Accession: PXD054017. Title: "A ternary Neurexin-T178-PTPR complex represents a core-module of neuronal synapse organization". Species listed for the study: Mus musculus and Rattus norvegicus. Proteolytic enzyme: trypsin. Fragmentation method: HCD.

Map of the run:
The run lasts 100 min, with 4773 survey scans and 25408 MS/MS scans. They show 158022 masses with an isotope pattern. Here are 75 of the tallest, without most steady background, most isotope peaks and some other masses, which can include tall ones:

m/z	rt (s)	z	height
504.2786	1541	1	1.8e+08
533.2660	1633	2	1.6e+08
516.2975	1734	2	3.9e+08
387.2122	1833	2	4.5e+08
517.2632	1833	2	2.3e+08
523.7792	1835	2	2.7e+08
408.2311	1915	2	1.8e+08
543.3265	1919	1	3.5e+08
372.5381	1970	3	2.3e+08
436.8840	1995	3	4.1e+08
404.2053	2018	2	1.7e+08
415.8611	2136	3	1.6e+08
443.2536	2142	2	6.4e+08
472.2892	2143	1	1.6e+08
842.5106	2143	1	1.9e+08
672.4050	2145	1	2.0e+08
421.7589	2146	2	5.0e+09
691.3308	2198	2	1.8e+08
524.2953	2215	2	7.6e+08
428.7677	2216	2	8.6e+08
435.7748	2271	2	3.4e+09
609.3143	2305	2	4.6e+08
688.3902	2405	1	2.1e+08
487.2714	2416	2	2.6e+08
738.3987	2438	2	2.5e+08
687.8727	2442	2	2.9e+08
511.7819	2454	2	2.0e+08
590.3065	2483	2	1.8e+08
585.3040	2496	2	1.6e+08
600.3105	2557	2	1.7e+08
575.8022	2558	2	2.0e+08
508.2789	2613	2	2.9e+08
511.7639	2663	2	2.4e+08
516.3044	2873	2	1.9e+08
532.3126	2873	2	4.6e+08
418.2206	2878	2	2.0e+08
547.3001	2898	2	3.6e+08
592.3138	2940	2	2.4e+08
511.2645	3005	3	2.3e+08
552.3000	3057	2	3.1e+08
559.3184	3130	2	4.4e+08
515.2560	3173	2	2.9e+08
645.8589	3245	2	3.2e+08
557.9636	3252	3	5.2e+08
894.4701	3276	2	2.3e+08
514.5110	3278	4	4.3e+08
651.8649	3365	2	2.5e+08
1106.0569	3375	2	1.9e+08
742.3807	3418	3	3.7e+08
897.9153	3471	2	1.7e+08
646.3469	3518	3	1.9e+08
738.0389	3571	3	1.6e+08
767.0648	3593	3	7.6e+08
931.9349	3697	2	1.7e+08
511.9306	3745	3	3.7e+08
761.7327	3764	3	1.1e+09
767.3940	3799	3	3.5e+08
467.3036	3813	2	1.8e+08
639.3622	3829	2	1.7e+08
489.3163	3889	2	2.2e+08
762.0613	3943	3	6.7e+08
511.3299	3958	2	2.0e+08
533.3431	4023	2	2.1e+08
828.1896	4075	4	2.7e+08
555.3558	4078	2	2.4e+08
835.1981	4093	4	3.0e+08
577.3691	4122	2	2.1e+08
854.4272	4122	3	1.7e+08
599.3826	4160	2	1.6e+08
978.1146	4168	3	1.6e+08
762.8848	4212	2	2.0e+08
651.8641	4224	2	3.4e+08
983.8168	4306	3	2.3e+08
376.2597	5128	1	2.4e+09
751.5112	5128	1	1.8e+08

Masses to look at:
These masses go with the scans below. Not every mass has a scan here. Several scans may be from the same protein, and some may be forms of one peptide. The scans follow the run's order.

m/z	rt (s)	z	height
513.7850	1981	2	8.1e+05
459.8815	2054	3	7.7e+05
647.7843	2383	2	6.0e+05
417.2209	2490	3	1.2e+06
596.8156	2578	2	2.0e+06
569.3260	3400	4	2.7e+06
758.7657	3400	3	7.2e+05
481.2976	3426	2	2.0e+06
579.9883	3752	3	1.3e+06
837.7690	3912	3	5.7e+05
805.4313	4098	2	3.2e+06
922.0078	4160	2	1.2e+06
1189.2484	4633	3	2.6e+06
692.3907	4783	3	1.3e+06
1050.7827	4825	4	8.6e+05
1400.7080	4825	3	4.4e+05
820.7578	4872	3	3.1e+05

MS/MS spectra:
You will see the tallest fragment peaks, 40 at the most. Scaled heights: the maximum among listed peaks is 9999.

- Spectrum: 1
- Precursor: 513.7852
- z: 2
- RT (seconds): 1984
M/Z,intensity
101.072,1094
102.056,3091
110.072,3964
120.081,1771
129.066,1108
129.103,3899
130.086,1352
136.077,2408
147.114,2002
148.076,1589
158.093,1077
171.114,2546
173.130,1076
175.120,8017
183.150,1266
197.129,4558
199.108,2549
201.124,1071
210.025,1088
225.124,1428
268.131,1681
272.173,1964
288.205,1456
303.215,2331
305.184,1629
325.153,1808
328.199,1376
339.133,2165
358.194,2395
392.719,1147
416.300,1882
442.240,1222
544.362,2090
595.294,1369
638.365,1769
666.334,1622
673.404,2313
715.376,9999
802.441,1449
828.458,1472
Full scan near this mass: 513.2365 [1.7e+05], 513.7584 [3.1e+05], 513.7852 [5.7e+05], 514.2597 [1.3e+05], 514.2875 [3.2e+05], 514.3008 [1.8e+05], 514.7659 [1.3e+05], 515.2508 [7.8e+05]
Annotation: y1 +R at 175.12; y2 +K at 303.22; y3 +I at 416.30; y4 +Q at 544.36; y5 +E at 673.40; y6 +E at 802.44; b2 +(pyro)-QI at 225.12; y1-NH3 at 158.09; y5-H2O²⁺ at 328.20; y6-H2O²⁺ at 392.72; a2 at 197.13; imm(Q) at 101.07; imm(E) at 102.06
Best hit: (pyro)-QIEEQIKR [98%]
From: Striatin-4 (Strn4, P58404, Mus musculus)

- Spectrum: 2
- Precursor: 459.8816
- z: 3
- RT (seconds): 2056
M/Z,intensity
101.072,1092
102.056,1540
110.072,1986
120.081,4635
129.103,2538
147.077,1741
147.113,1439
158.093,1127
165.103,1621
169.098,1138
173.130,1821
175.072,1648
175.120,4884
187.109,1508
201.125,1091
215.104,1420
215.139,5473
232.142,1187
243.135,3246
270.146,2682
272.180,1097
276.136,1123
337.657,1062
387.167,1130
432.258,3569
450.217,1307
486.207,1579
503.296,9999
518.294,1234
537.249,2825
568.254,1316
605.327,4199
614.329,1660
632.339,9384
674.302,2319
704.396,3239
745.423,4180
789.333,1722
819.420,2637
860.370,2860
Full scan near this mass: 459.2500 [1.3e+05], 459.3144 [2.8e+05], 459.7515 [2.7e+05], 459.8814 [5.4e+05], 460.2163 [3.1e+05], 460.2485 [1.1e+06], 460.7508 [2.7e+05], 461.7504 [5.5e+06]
Annotation: y1 +R at 175.12; y2 +G at 232.14; y4 +MS at 450.22; y5 +S at 537.25; y6 +H at 674.30; y6²⁺ at 337.66; y7 +D at 789.33; y8 +A at 860.37; y10²⁺ +FQ at 568.25; b2 +LE at 243.14; y1-NH3 at 158.09; y9-NH3²⁺ at 486.21; a2 at 215.14; imm(Q) at 101.07; imm(E) at 102.06; imm(H) at 110.07; imm(F) at 120.08
Best hit: LEFQADHSMSGR [99%]
From: CUB and sushi domain-containing protein 3 (Csmd3, Q80T79, Mus musculus)
Probable second peptide in the scan: SSLEASLGR, 2+, precursor 460.25. Ions: b2 at 175.07; y4 at 432.26; y5 at 503.30; y6 at 632.34; y7 at 745.42

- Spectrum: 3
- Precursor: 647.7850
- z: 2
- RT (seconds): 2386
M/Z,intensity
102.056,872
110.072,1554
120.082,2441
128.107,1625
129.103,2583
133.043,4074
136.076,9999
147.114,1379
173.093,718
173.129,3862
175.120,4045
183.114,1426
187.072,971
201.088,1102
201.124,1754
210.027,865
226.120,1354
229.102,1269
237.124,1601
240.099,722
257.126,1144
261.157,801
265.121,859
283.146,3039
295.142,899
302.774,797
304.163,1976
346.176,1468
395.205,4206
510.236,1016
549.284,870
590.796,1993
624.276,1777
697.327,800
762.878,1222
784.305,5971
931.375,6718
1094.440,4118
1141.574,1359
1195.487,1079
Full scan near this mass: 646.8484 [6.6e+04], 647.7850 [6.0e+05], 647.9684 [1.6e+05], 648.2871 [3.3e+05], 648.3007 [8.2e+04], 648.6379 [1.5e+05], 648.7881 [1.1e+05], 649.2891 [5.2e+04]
Annotation: y1 +R at 175.12; y3 +GY at 395.21; y4 +D at 510.24; y5 +N at 624.28; y6 +C(cam) at 784.31; y7 +F at 931.38; y8 +Y at 1094.44; y9 +T at 1195.49; b2 +VT at 201.12; b2-H2O at 183.11; b3-H2O at 346.18; a2 at 173.13; TY-CO internal at 237.12; TY internal at 265.12; imm(F) at 120.08; imm(C(cam)) at 133.04; imm(Y) at 136.08
Best hit: VTYFC(cam)NDGYR [99%]
From: CUB and sushi domain-containing protein 3 (Csmd3, Q80T79, Mus musculus)

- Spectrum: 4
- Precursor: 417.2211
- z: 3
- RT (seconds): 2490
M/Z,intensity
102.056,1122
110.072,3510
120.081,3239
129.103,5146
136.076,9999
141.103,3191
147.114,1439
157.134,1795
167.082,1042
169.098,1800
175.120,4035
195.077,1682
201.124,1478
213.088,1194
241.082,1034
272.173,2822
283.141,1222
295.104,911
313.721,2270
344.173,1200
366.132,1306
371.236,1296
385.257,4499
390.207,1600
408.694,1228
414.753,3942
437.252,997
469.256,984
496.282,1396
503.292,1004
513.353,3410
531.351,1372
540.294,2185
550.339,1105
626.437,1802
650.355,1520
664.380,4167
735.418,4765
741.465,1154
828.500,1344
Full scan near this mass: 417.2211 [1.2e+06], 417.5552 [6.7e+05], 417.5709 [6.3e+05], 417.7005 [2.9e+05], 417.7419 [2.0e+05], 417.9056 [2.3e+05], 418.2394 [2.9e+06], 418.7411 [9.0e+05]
Annotation: y1 +R at 175.12; y2 +P at 272.17; y3 +L at 385.26; y4 +K at 513.35; y5 +L at 626.44; y5²⁺ at 313.72; y6 +D at 741.47; y6²⁺ at 371.24; y7 +S at 828.50; y7²⁺ at 414.75; y8²⁺ +Y at 496.28; b2-H2O at 241.08; a1 at 102.06; YSD internal at 366.13; imm(Y) at 136.08
Best hit: EEYSDLKLPR [99%]
From: Attractin (Atrn, Q9WU60, Mus musculus)

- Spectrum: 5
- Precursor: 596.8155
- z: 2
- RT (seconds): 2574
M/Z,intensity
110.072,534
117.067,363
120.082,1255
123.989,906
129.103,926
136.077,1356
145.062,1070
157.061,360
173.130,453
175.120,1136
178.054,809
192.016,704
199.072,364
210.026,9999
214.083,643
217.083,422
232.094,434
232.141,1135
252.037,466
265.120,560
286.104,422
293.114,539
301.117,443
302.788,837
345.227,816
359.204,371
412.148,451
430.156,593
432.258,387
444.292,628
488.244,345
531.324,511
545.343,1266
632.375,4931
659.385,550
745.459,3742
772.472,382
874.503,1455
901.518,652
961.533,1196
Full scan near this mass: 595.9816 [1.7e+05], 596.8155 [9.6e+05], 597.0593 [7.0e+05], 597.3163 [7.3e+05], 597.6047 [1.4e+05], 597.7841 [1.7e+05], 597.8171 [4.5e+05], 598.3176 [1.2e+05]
Annotation: y1 +R at 175.12; y2 +G at 232.14; y3 +I at 345.23; y4 +V at 444.29; y5 +T at 545.34; y6 +S at 632.38; y7 +I at 745.46; y8 +E at 874.50; y9 +S at 961.53; b2 +SG at 145.06; b3 +S at 232.09; b3-H2O at 214.08; b4-H2O at 301.12; b5-H2O at 430.16; a2 at 117.07; SE-H2O internal at 199.07; SE internal at 217.08
Best hit: SGSSEISTVIGR [50%]; alternatively SGSSELSTVIGR [50%]
From: CUB and sushi domain-containing protein 3 (Csmd3, Q80T79, Mus musculus)
Probable second peptide in the scan: YEELQVTVGR, 2+, precursor 597.32. Ions: b2 at 293.11; y4 at 432.26; y5 at 531.32; y6 at 659.39; y7 at 772.47; y8 at 901.52

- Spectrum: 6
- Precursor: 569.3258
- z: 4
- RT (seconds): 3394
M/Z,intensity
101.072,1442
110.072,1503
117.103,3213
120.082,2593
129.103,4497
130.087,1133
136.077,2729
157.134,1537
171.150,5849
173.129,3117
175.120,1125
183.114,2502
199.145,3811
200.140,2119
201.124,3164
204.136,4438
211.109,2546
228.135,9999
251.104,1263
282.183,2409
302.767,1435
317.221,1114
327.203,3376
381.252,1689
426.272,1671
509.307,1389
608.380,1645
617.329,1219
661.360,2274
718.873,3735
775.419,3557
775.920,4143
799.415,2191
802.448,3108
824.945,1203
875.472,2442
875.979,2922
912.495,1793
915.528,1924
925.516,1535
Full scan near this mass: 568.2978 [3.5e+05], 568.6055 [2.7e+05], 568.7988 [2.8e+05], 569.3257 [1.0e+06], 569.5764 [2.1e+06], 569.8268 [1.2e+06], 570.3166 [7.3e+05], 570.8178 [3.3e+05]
Annotation: y2 +GK at 204.14; y3 +I at 317.22; y6 +NDA at 617.33; y8 +GK at 802.45; y9 +I at 915.53; y12²⁺ +YDK at 661.36; y13²⁺ +D at 718.87; y14²⁺ +L at 775.42; y15²⁺ +V at 824.95; y16²⁺ +T at 875.47; b2 +VQ at 228.14; b3 +V at 327.20; b4 +V at 426.27; y1-H2O at 129.10; y1-NH3 at 130.09; b2-NH3 at 211.11; b6-H2O at 608.38; a2 at 200.14; VV-CO internal at 171.15; VT-CO internal at 173.13; VT-H2O internal at 183.11; VV internal at 199.15; VT internal at 201.12; imm(Q) at 101.07; imm(Y) at 136.08; y14²⁺+i at 775.92; y16²⁺+i at 875.98
Best hit: VQVVVTVLDYDKIGKNDAIGK [99%]
From: Synaptotagmin-1 (Syt1, P46096, Mus musculus)

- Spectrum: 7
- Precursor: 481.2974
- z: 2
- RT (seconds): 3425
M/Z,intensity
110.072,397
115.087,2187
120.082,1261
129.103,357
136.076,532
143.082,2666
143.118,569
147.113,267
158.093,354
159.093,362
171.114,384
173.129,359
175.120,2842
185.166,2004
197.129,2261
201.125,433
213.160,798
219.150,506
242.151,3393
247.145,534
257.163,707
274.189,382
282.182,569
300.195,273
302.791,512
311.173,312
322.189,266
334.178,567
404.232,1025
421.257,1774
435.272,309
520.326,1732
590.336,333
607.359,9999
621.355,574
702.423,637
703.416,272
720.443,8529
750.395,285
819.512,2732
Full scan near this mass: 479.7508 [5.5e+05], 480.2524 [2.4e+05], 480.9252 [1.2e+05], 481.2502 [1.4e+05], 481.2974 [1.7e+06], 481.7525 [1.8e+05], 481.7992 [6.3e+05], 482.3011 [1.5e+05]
Annotation: y1 +R at 175.12; y2 +V at 274.19; y3 +F at 421.26; y4 +V at 520.33; y5 +S at 607.36; y6 +L at 720.44; y7 +V at 819.51; b2 +AA at 143.08; b3 +V at 242.15; y1-NH3 at 158.09; y2-NH3 at 257.16; y3-NH3 at 404.23; y5-NH3 at 590.34; y6-NH3 at 703.42; a2 at 115.09; AV-CO internal at 143.12; AV internal at 171.11; LS-CO internal at 173.13; VL-CO internal at 185.17; LS internal at 201.13; VL internal at 213.16; VF-CO internal at 219.15; VF internal at 247.15; VLS-H2O internal at 282.18; VLS internal at 300.20; SVF internal at 334.18; imm(F) at 120.08
Best hit: AAVLSVFVR [99%]
From: Attractin (Atrn, Q9WU60, Mus musculus)

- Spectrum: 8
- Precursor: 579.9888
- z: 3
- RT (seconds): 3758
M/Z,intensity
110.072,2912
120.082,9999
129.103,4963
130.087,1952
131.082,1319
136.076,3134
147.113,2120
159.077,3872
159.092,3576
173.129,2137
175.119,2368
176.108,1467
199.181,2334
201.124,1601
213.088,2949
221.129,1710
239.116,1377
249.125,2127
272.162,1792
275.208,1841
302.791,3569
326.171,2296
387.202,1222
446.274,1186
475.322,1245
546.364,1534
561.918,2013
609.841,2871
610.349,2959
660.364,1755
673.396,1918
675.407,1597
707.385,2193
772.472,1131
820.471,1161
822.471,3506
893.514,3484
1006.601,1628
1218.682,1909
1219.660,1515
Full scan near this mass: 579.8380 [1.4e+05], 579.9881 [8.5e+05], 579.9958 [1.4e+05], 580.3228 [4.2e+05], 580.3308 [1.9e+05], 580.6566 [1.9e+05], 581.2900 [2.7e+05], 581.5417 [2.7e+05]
Annotation: y1 +K at 147.11; y2 +K at 275.21; y4 +TV at 475.32; y5 +A at 546.36; y6 +E at 675.41; y7 +F at 822.47; y8 +A at 893.51; y9 +L at 1006.60; y11 +PD at 1218.68; y11²⁺ at 609.84; y12²⁺ +T at 660.36; b2 +TG at 159.08; b3 +L at 272.16; y1-H2O at 129.10; y1-NH3 at 130.09; a2 at 131.08; TV-CO internal at 173.13; TV internal at 201.12; PD internal at 213.09; FT-CO internal at 221.13; FT internal at 249.13; PDL internal at 326.17; imm(F) at 120.08
Best hit: TGLFTPDLAFEATVKK [99%]
From: Dynamin-1 (Dnm1, P21575, Rattus norvegicus)

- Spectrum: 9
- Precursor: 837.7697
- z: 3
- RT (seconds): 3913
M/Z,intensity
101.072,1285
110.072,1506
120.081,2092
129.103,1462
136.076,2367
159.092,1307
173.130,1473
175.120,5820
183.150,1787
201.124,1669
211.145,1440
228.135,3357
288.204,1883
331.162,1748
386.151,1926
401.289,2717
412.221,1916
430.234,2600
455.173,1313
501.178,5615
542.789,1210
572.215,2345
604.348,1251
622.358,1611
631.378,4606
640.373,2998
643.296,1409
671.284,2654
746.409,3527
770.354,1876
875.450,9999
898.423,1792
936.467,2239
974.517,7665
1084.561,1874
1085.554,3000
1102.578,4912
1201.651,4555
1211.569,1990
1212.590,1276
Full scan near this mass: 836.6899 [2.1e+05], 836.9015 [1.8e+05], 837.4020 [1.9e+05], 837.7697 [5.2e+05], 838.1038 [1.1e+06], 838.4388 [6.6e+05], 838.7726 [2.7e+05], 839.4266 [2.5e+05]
Annotation: y1 +R at 175.12; y2 +I at 288.20; y3 +L at 401.29; y5 +TE at 631.38; y6 +D at 746.41; y7 +E at 875.45; y8 +V at 974.52; y9 +Q at 1102.58; y10 +V at 1201.65; y17²⁺ at 936.47; b2 +VT at 201.12; b5 +TGA at 430.23; b7 +PI at 640.37; b13 at 1211.57; y9-H2O at 1084.56; y9-NH3 at 1085.55; y9-H2O²⁺ at 542.79; b5-H2O at 412.22; b7-H2O at 622.36; a2 at 173.13; PI-CO internal at 183.15; PI internal at 211.15; VQ internal at 228.14; TTGA internal at 331.16; PC(cam)GA internal at 386.15; PC(cam)GAD internal at 501.18; PC(cam)GADA internal at 572.22; imm(Q) at 101.07
Best hit: VTTGAPIPC(cam)GADAVVQVEDTELIR [99%]
From: Gephyrin (Gphn, Q8BUV3, Mus musculus)

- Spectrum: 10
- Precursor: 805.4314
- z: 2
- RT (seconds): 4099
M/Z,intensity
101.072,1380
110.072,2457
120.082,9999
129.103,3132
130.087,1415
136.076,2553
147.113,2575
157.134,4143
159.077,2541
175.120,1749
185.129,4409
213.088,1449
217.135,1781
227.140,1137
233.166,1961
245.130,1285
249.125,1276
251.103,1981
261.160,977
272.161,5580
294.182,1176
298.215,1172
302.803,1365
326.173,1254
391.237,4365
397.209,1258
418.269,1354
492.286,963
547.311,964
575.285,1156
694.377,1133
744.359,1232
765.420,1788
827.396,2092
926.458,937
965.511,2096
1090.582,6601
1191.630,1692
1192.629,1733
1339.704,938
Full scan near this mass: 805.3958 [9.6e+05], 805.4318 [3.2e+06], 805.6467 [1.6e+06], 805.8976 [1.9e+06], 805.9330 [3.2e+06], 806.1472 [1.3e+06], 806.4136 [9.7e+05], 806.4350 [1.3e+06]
Relative to scan 8, the neutral mass is about 128.10 Da lighter. Shared peaks include scan 8's b2, b3 and y1. Moved by the same mass: that scan's y5 to 418.27 (y4 here), y6 to 547.31 (y5 here), y7 to 694.38 (y6 here), y8 to 765.42 (y7 here), y11 to 1090.58 (y10 here).
Annotation: y1 +K at 147.11; y4 +ATV at 418.27; y5 +E at 547.31; y6 +F at 694.38; y7 +A at 765.42; y10 +PDL at 1090.58; y11 +T at 1191.63; b2 +TG at 159.08; b3 +L at 272.16; y1-H2O at 129.10; y1-NH3 at 130.09; LA-CO internal at 157.13; LA internal at 185.13; PD internal at 213.09; LF-CO internal at 233.17; FT internal at 249.13; LF internal at 261.16; PDL internal at 326.17; PDLA internal at 397.21; imm(F) at 120.08; y11+i at 1192.63
Best hit: TGLFTPDLAFEATVK [99%]
From: Dynamin-1 (Dnm1, P21575, Rattus norvegicus)

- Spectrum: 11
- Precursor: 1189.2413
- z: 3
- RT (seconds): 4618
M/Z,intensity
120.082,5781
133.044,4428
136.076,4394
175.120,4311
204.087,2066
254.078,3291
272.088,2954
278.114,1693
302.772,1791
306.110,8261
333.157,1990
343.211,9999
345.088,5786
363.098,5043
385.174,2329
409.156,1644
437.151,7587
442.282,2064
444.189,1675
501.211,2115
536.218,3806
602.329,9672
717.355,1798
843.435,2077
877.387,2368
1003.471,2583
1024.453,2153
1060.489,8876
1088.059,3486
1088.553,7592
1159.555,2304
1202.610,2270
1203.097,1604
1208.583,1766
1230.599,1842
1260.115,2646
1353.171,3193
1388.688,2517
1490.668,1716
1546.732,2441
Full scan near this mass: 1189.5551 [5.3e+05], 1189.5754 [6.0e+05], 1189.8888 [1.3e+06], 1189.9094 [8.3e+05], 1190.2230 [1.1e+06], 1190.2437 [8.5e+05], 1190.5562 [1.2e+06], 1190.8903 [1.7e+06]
Annotation: -
Best hit: none found

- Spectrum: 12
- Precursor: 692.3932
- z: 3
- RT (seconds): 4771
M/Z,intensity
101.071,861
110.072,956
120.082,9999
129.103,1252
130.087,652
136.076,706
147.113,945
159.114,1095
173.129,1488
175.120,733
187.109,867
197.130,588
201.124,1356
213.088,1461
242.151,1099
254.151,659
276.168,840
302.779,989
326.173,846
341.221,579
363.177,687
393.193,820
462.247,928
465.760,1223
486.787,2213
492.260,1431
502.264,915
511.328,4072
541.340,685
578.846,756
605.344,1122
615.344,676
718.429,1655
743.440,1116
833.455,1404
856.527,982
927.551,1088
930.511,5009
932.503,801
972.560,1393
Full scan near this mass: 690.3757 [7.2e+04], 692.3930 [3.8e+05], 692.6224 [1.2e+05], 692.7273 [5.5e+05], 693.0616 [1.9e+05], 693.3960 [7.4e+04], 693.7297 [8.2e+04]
Annotation: y1 +R at 175.12; y3 +SM at 393.19; y4 +V at 492.26; y5 +I at 605.34; y6 +L at 718.43; y7 +D at 833.46; y8 +P at 930.51; y8²⁺ at 465.76; b2 +TV at 201.12; b5 +LQV at 541.34; a2 at 173.13; VS-CO internal at 159.11; VS internal at 187.11; VP internal at 197.13; PD internal at 213.09; LQ internal at 242.15; PDL internal at 326.17; VLQ internal at 341.22; imm(Q) at 101.07; imm(F) at 120.08
Best hit: TVLQVLTGSFVPDLIVSMR [99%]
From: CUB and sushi domain-containing protein 3 (Csmd3, Q80T79, Mus musculus)

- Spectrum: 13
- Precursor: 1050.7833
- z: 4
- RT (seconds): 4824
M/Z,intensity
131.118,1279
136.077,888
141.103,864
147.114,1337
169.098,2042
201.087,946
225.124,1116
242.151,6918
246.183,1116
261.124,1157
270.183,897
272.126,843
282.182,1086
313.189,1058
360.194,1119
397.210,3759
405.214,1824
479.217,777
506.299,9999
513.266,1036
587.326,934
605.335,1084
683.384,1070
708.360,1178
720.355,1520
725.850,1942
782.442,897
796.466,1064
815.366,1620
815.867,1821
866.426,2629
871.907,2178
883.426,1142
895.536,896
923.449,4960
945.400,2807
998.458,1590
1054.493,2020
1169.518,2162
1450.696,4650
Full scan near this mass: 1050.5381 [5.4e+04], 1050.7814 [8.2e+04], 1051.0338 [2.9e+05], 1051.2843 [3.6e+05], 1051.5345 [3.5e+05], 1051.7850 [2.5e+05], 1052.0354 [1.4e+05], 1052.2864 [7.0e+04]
Annotation: y1 +K at 147.11; y2 +V at 246.18; y4 +PY at 506.30; y6 +SD at 708.36; y8 +GT at 866.43; y9 +G at 923.45; y10 +M at 1054.49; y11 +D at 1169.52; y14 +PAL at 1450.70; y14²⁺ at 725.85; b2 +LQ at 242.15; b3 +Y at 405.21; b5 +SL at 605.34; b6 +D at 720.36; b7 +Y at 883.43; b8 +D at 998.46; b2-NH3 at 225.12; b5-H2O at 587.33; PA-CO internal at 141.10; PA internal at 169.10; AE internal at 201.09; PY internal at 261.12; LVG internal at 270.18; AAE internal at 272.13; LPA internal at 282.18; IQA internal at 313.19; PYV internal at 360.19; PALD internal at 397.21; YSLD internal at 479.22; imm(Y) at 136.08
Best hit: LQYSLDYDFQNNQLLVGIIQAAELPALDMGGTSDPYVK [90%]
From: Synaptotagmin-1 (Syt1, P46096, Mus musculus)

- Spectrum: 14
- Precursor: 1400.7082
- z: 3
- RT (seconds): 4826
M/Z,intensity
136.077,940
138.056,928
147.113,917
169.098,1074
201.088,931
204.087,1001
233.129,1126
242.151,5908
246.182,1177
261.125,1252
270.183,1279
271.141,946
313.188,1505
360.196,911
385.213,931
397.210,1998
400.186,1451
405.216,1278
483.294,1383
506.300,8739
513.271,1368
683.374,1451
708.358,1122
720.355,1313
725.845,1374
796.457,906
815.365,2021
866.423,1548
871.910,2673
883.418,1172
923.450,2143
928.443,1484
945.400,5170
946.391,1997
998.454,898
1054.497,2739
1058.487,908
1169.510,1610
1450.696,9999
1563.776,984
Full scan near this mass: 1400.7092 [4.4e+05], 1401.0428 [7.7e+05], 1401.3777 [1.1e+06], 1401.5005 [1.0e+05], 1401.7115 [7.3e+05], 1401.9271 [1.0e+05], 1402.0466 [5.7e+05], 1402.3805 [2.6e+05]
The same neutral mass as scan 13, at another charge and at about the same time. Recurring here: that scan's y4, y6, y8, y9, y10, y11, y14 and y14²⁺.
Annotation: y1 +K at 147.11; y2 +V at 246.18; y4 +PY at 506.30; y6 +SD at 708.36; y8 +GT at 866.42; y9 +G at 923.45; y10 +M at 1054.50; y11 +D at 1169.51; y14 +PAL at 1450.70; y14²⁺ at 725.85; y15 +L at 1563.78; b2 +LQ at 242.15; b3 +Y at 405.22; b6 +SLD at 720.36; b7 +Y at 883.42; b8 +D at 998.45; PA internal at 169.10; AE internal at 201.09; PY-CO internal at 233.13; PY internal at 261.13; LVG internal at 270.18; QAA internal at 271.14; IQA internal at 313.19; PYV internal at 360.20; PALD internal at 397.21; QAAE internal at 400.19; imm(Y) at 136.08
Best hit: LQYSLDYDFQNNQLLVGIIQAAELPALDMGGTSDPYVK [90%]
From: Synaptotagmin-1 (Syt1, P46096, Mus musculus)

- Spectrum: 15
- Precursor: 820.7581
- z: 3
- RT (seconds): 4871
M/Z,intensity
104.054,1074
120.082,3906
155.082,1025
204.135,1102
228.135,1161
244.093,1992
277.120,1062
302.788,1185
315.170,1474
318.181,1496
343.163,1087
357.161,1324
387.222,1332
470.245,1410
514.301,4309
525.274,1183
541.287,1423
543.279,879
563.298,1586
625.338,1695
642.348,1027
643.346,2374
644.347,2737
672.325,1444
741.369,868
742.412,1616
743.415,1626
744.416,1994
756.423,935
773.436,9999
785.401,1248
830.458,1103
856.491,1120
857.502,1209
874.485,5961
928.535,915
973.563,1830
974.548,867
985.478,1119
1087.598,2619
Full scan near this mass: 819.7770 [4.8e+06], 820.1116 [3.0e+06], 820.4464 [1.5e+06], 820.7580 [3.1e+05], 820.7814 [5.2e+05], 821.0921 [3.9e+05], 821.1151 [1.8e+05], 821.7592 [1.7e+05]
Annotation: y5 at 563.30; y7 +PL at 773.44; y7²⁺ at 387.22; y8 +T at 874.49; y9 +V at 973.56; y10 +N at 1087.60; b8 at 741.37; b10 +ML at 985.48; SLN internal at 315.17; APGM internal at 357.16; PGMAL internal at 470.25; imm(M) at 104.05
Best hit: EAPGMALAMLMGSLNVTPLGMLSR [90%]
From: Gephyrin (Gphn, Q8BUV3, Mus musculus)

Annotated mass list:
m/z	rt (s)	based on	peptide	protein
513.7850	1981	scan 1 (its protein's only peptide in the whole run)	(pyro)-QIEEQIKR	Strn4 (rests on one peptide)
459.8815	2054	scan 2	LEFQADHSMSGR	Csmd3
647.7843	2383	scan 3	VTYFC(cam)NDGYR	Csmd3
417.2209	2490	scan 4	EEYSDLKLPR	Atrn
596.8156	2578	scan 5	SGSSEISTVIGR (I or L uncertain)	Csmd3
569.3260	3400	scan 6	VQVVVTVLDYDKIGKNDAIGK	Syt1
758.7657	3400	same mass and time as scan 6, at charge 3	VQVVVTVLDYDKIGKNDAIGK	Syt1
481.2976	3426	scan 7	AAVLSVFVR	Atrn
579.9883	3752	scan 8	TGLFTPDLAFEATVKK	Dnm1
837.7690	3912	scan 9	VTTGAPIPC(cam)GADAVVQVEDTELIR	Gphn
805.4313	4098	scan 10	TGLFTPDLAFEATVK	Dnm1
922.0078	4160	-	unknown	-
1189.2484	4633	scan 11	unknown	-
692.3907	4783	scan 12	TVLQVLTGSFVPDLIVSMR	Csmd3
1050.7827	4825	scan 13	LQYSLDYDFQNNQLLVGIIQAAELPALDMGGTSDPYVK	Syt1
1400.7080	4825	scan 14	LQYSLDYDFQNNQLLVGIIQAAELPALDMGGTSDPYVK	Syt1
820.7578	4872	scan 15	EAPGMALAMLMGSLNVTPLGMLSR	Gphn

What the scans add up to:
- Scans 2, 3, 5 and 12: 4 peptides of CUB and sushi domain-containing protein 3 (Csmd3, Q80T79, Mus musculus). These scans cover residues 616-634, 809-820, 2169-2180 and 2654-2663 of its 3707 residues.
- Scans 4 and 7: 2 peptides of Attractin (Atrn, Q9WU60, Mus musculus). These scans cover residues 331-340 and 1365-1373 of its 1428 residues.
- Scans 6, 13 and 14: 2 peptides of Synaptotagmin-1 (Syt1, P46096, Mus musculus). These scans cover residues 145-182 and 355-375 of its 421 residues.
- Scans 8 and 10: 2 peptides of Dynamin-1 (Dnm1, P21575, Rattus norvegicus). These scans cover residues 400-415 of its 864 residues.
- Scans 9 and 15: 2 peptides of Gephyrin (Gphn, Q8BUV3, Mus musculus). These scans cover residues 107-130 and 444-467 of its 769 residues.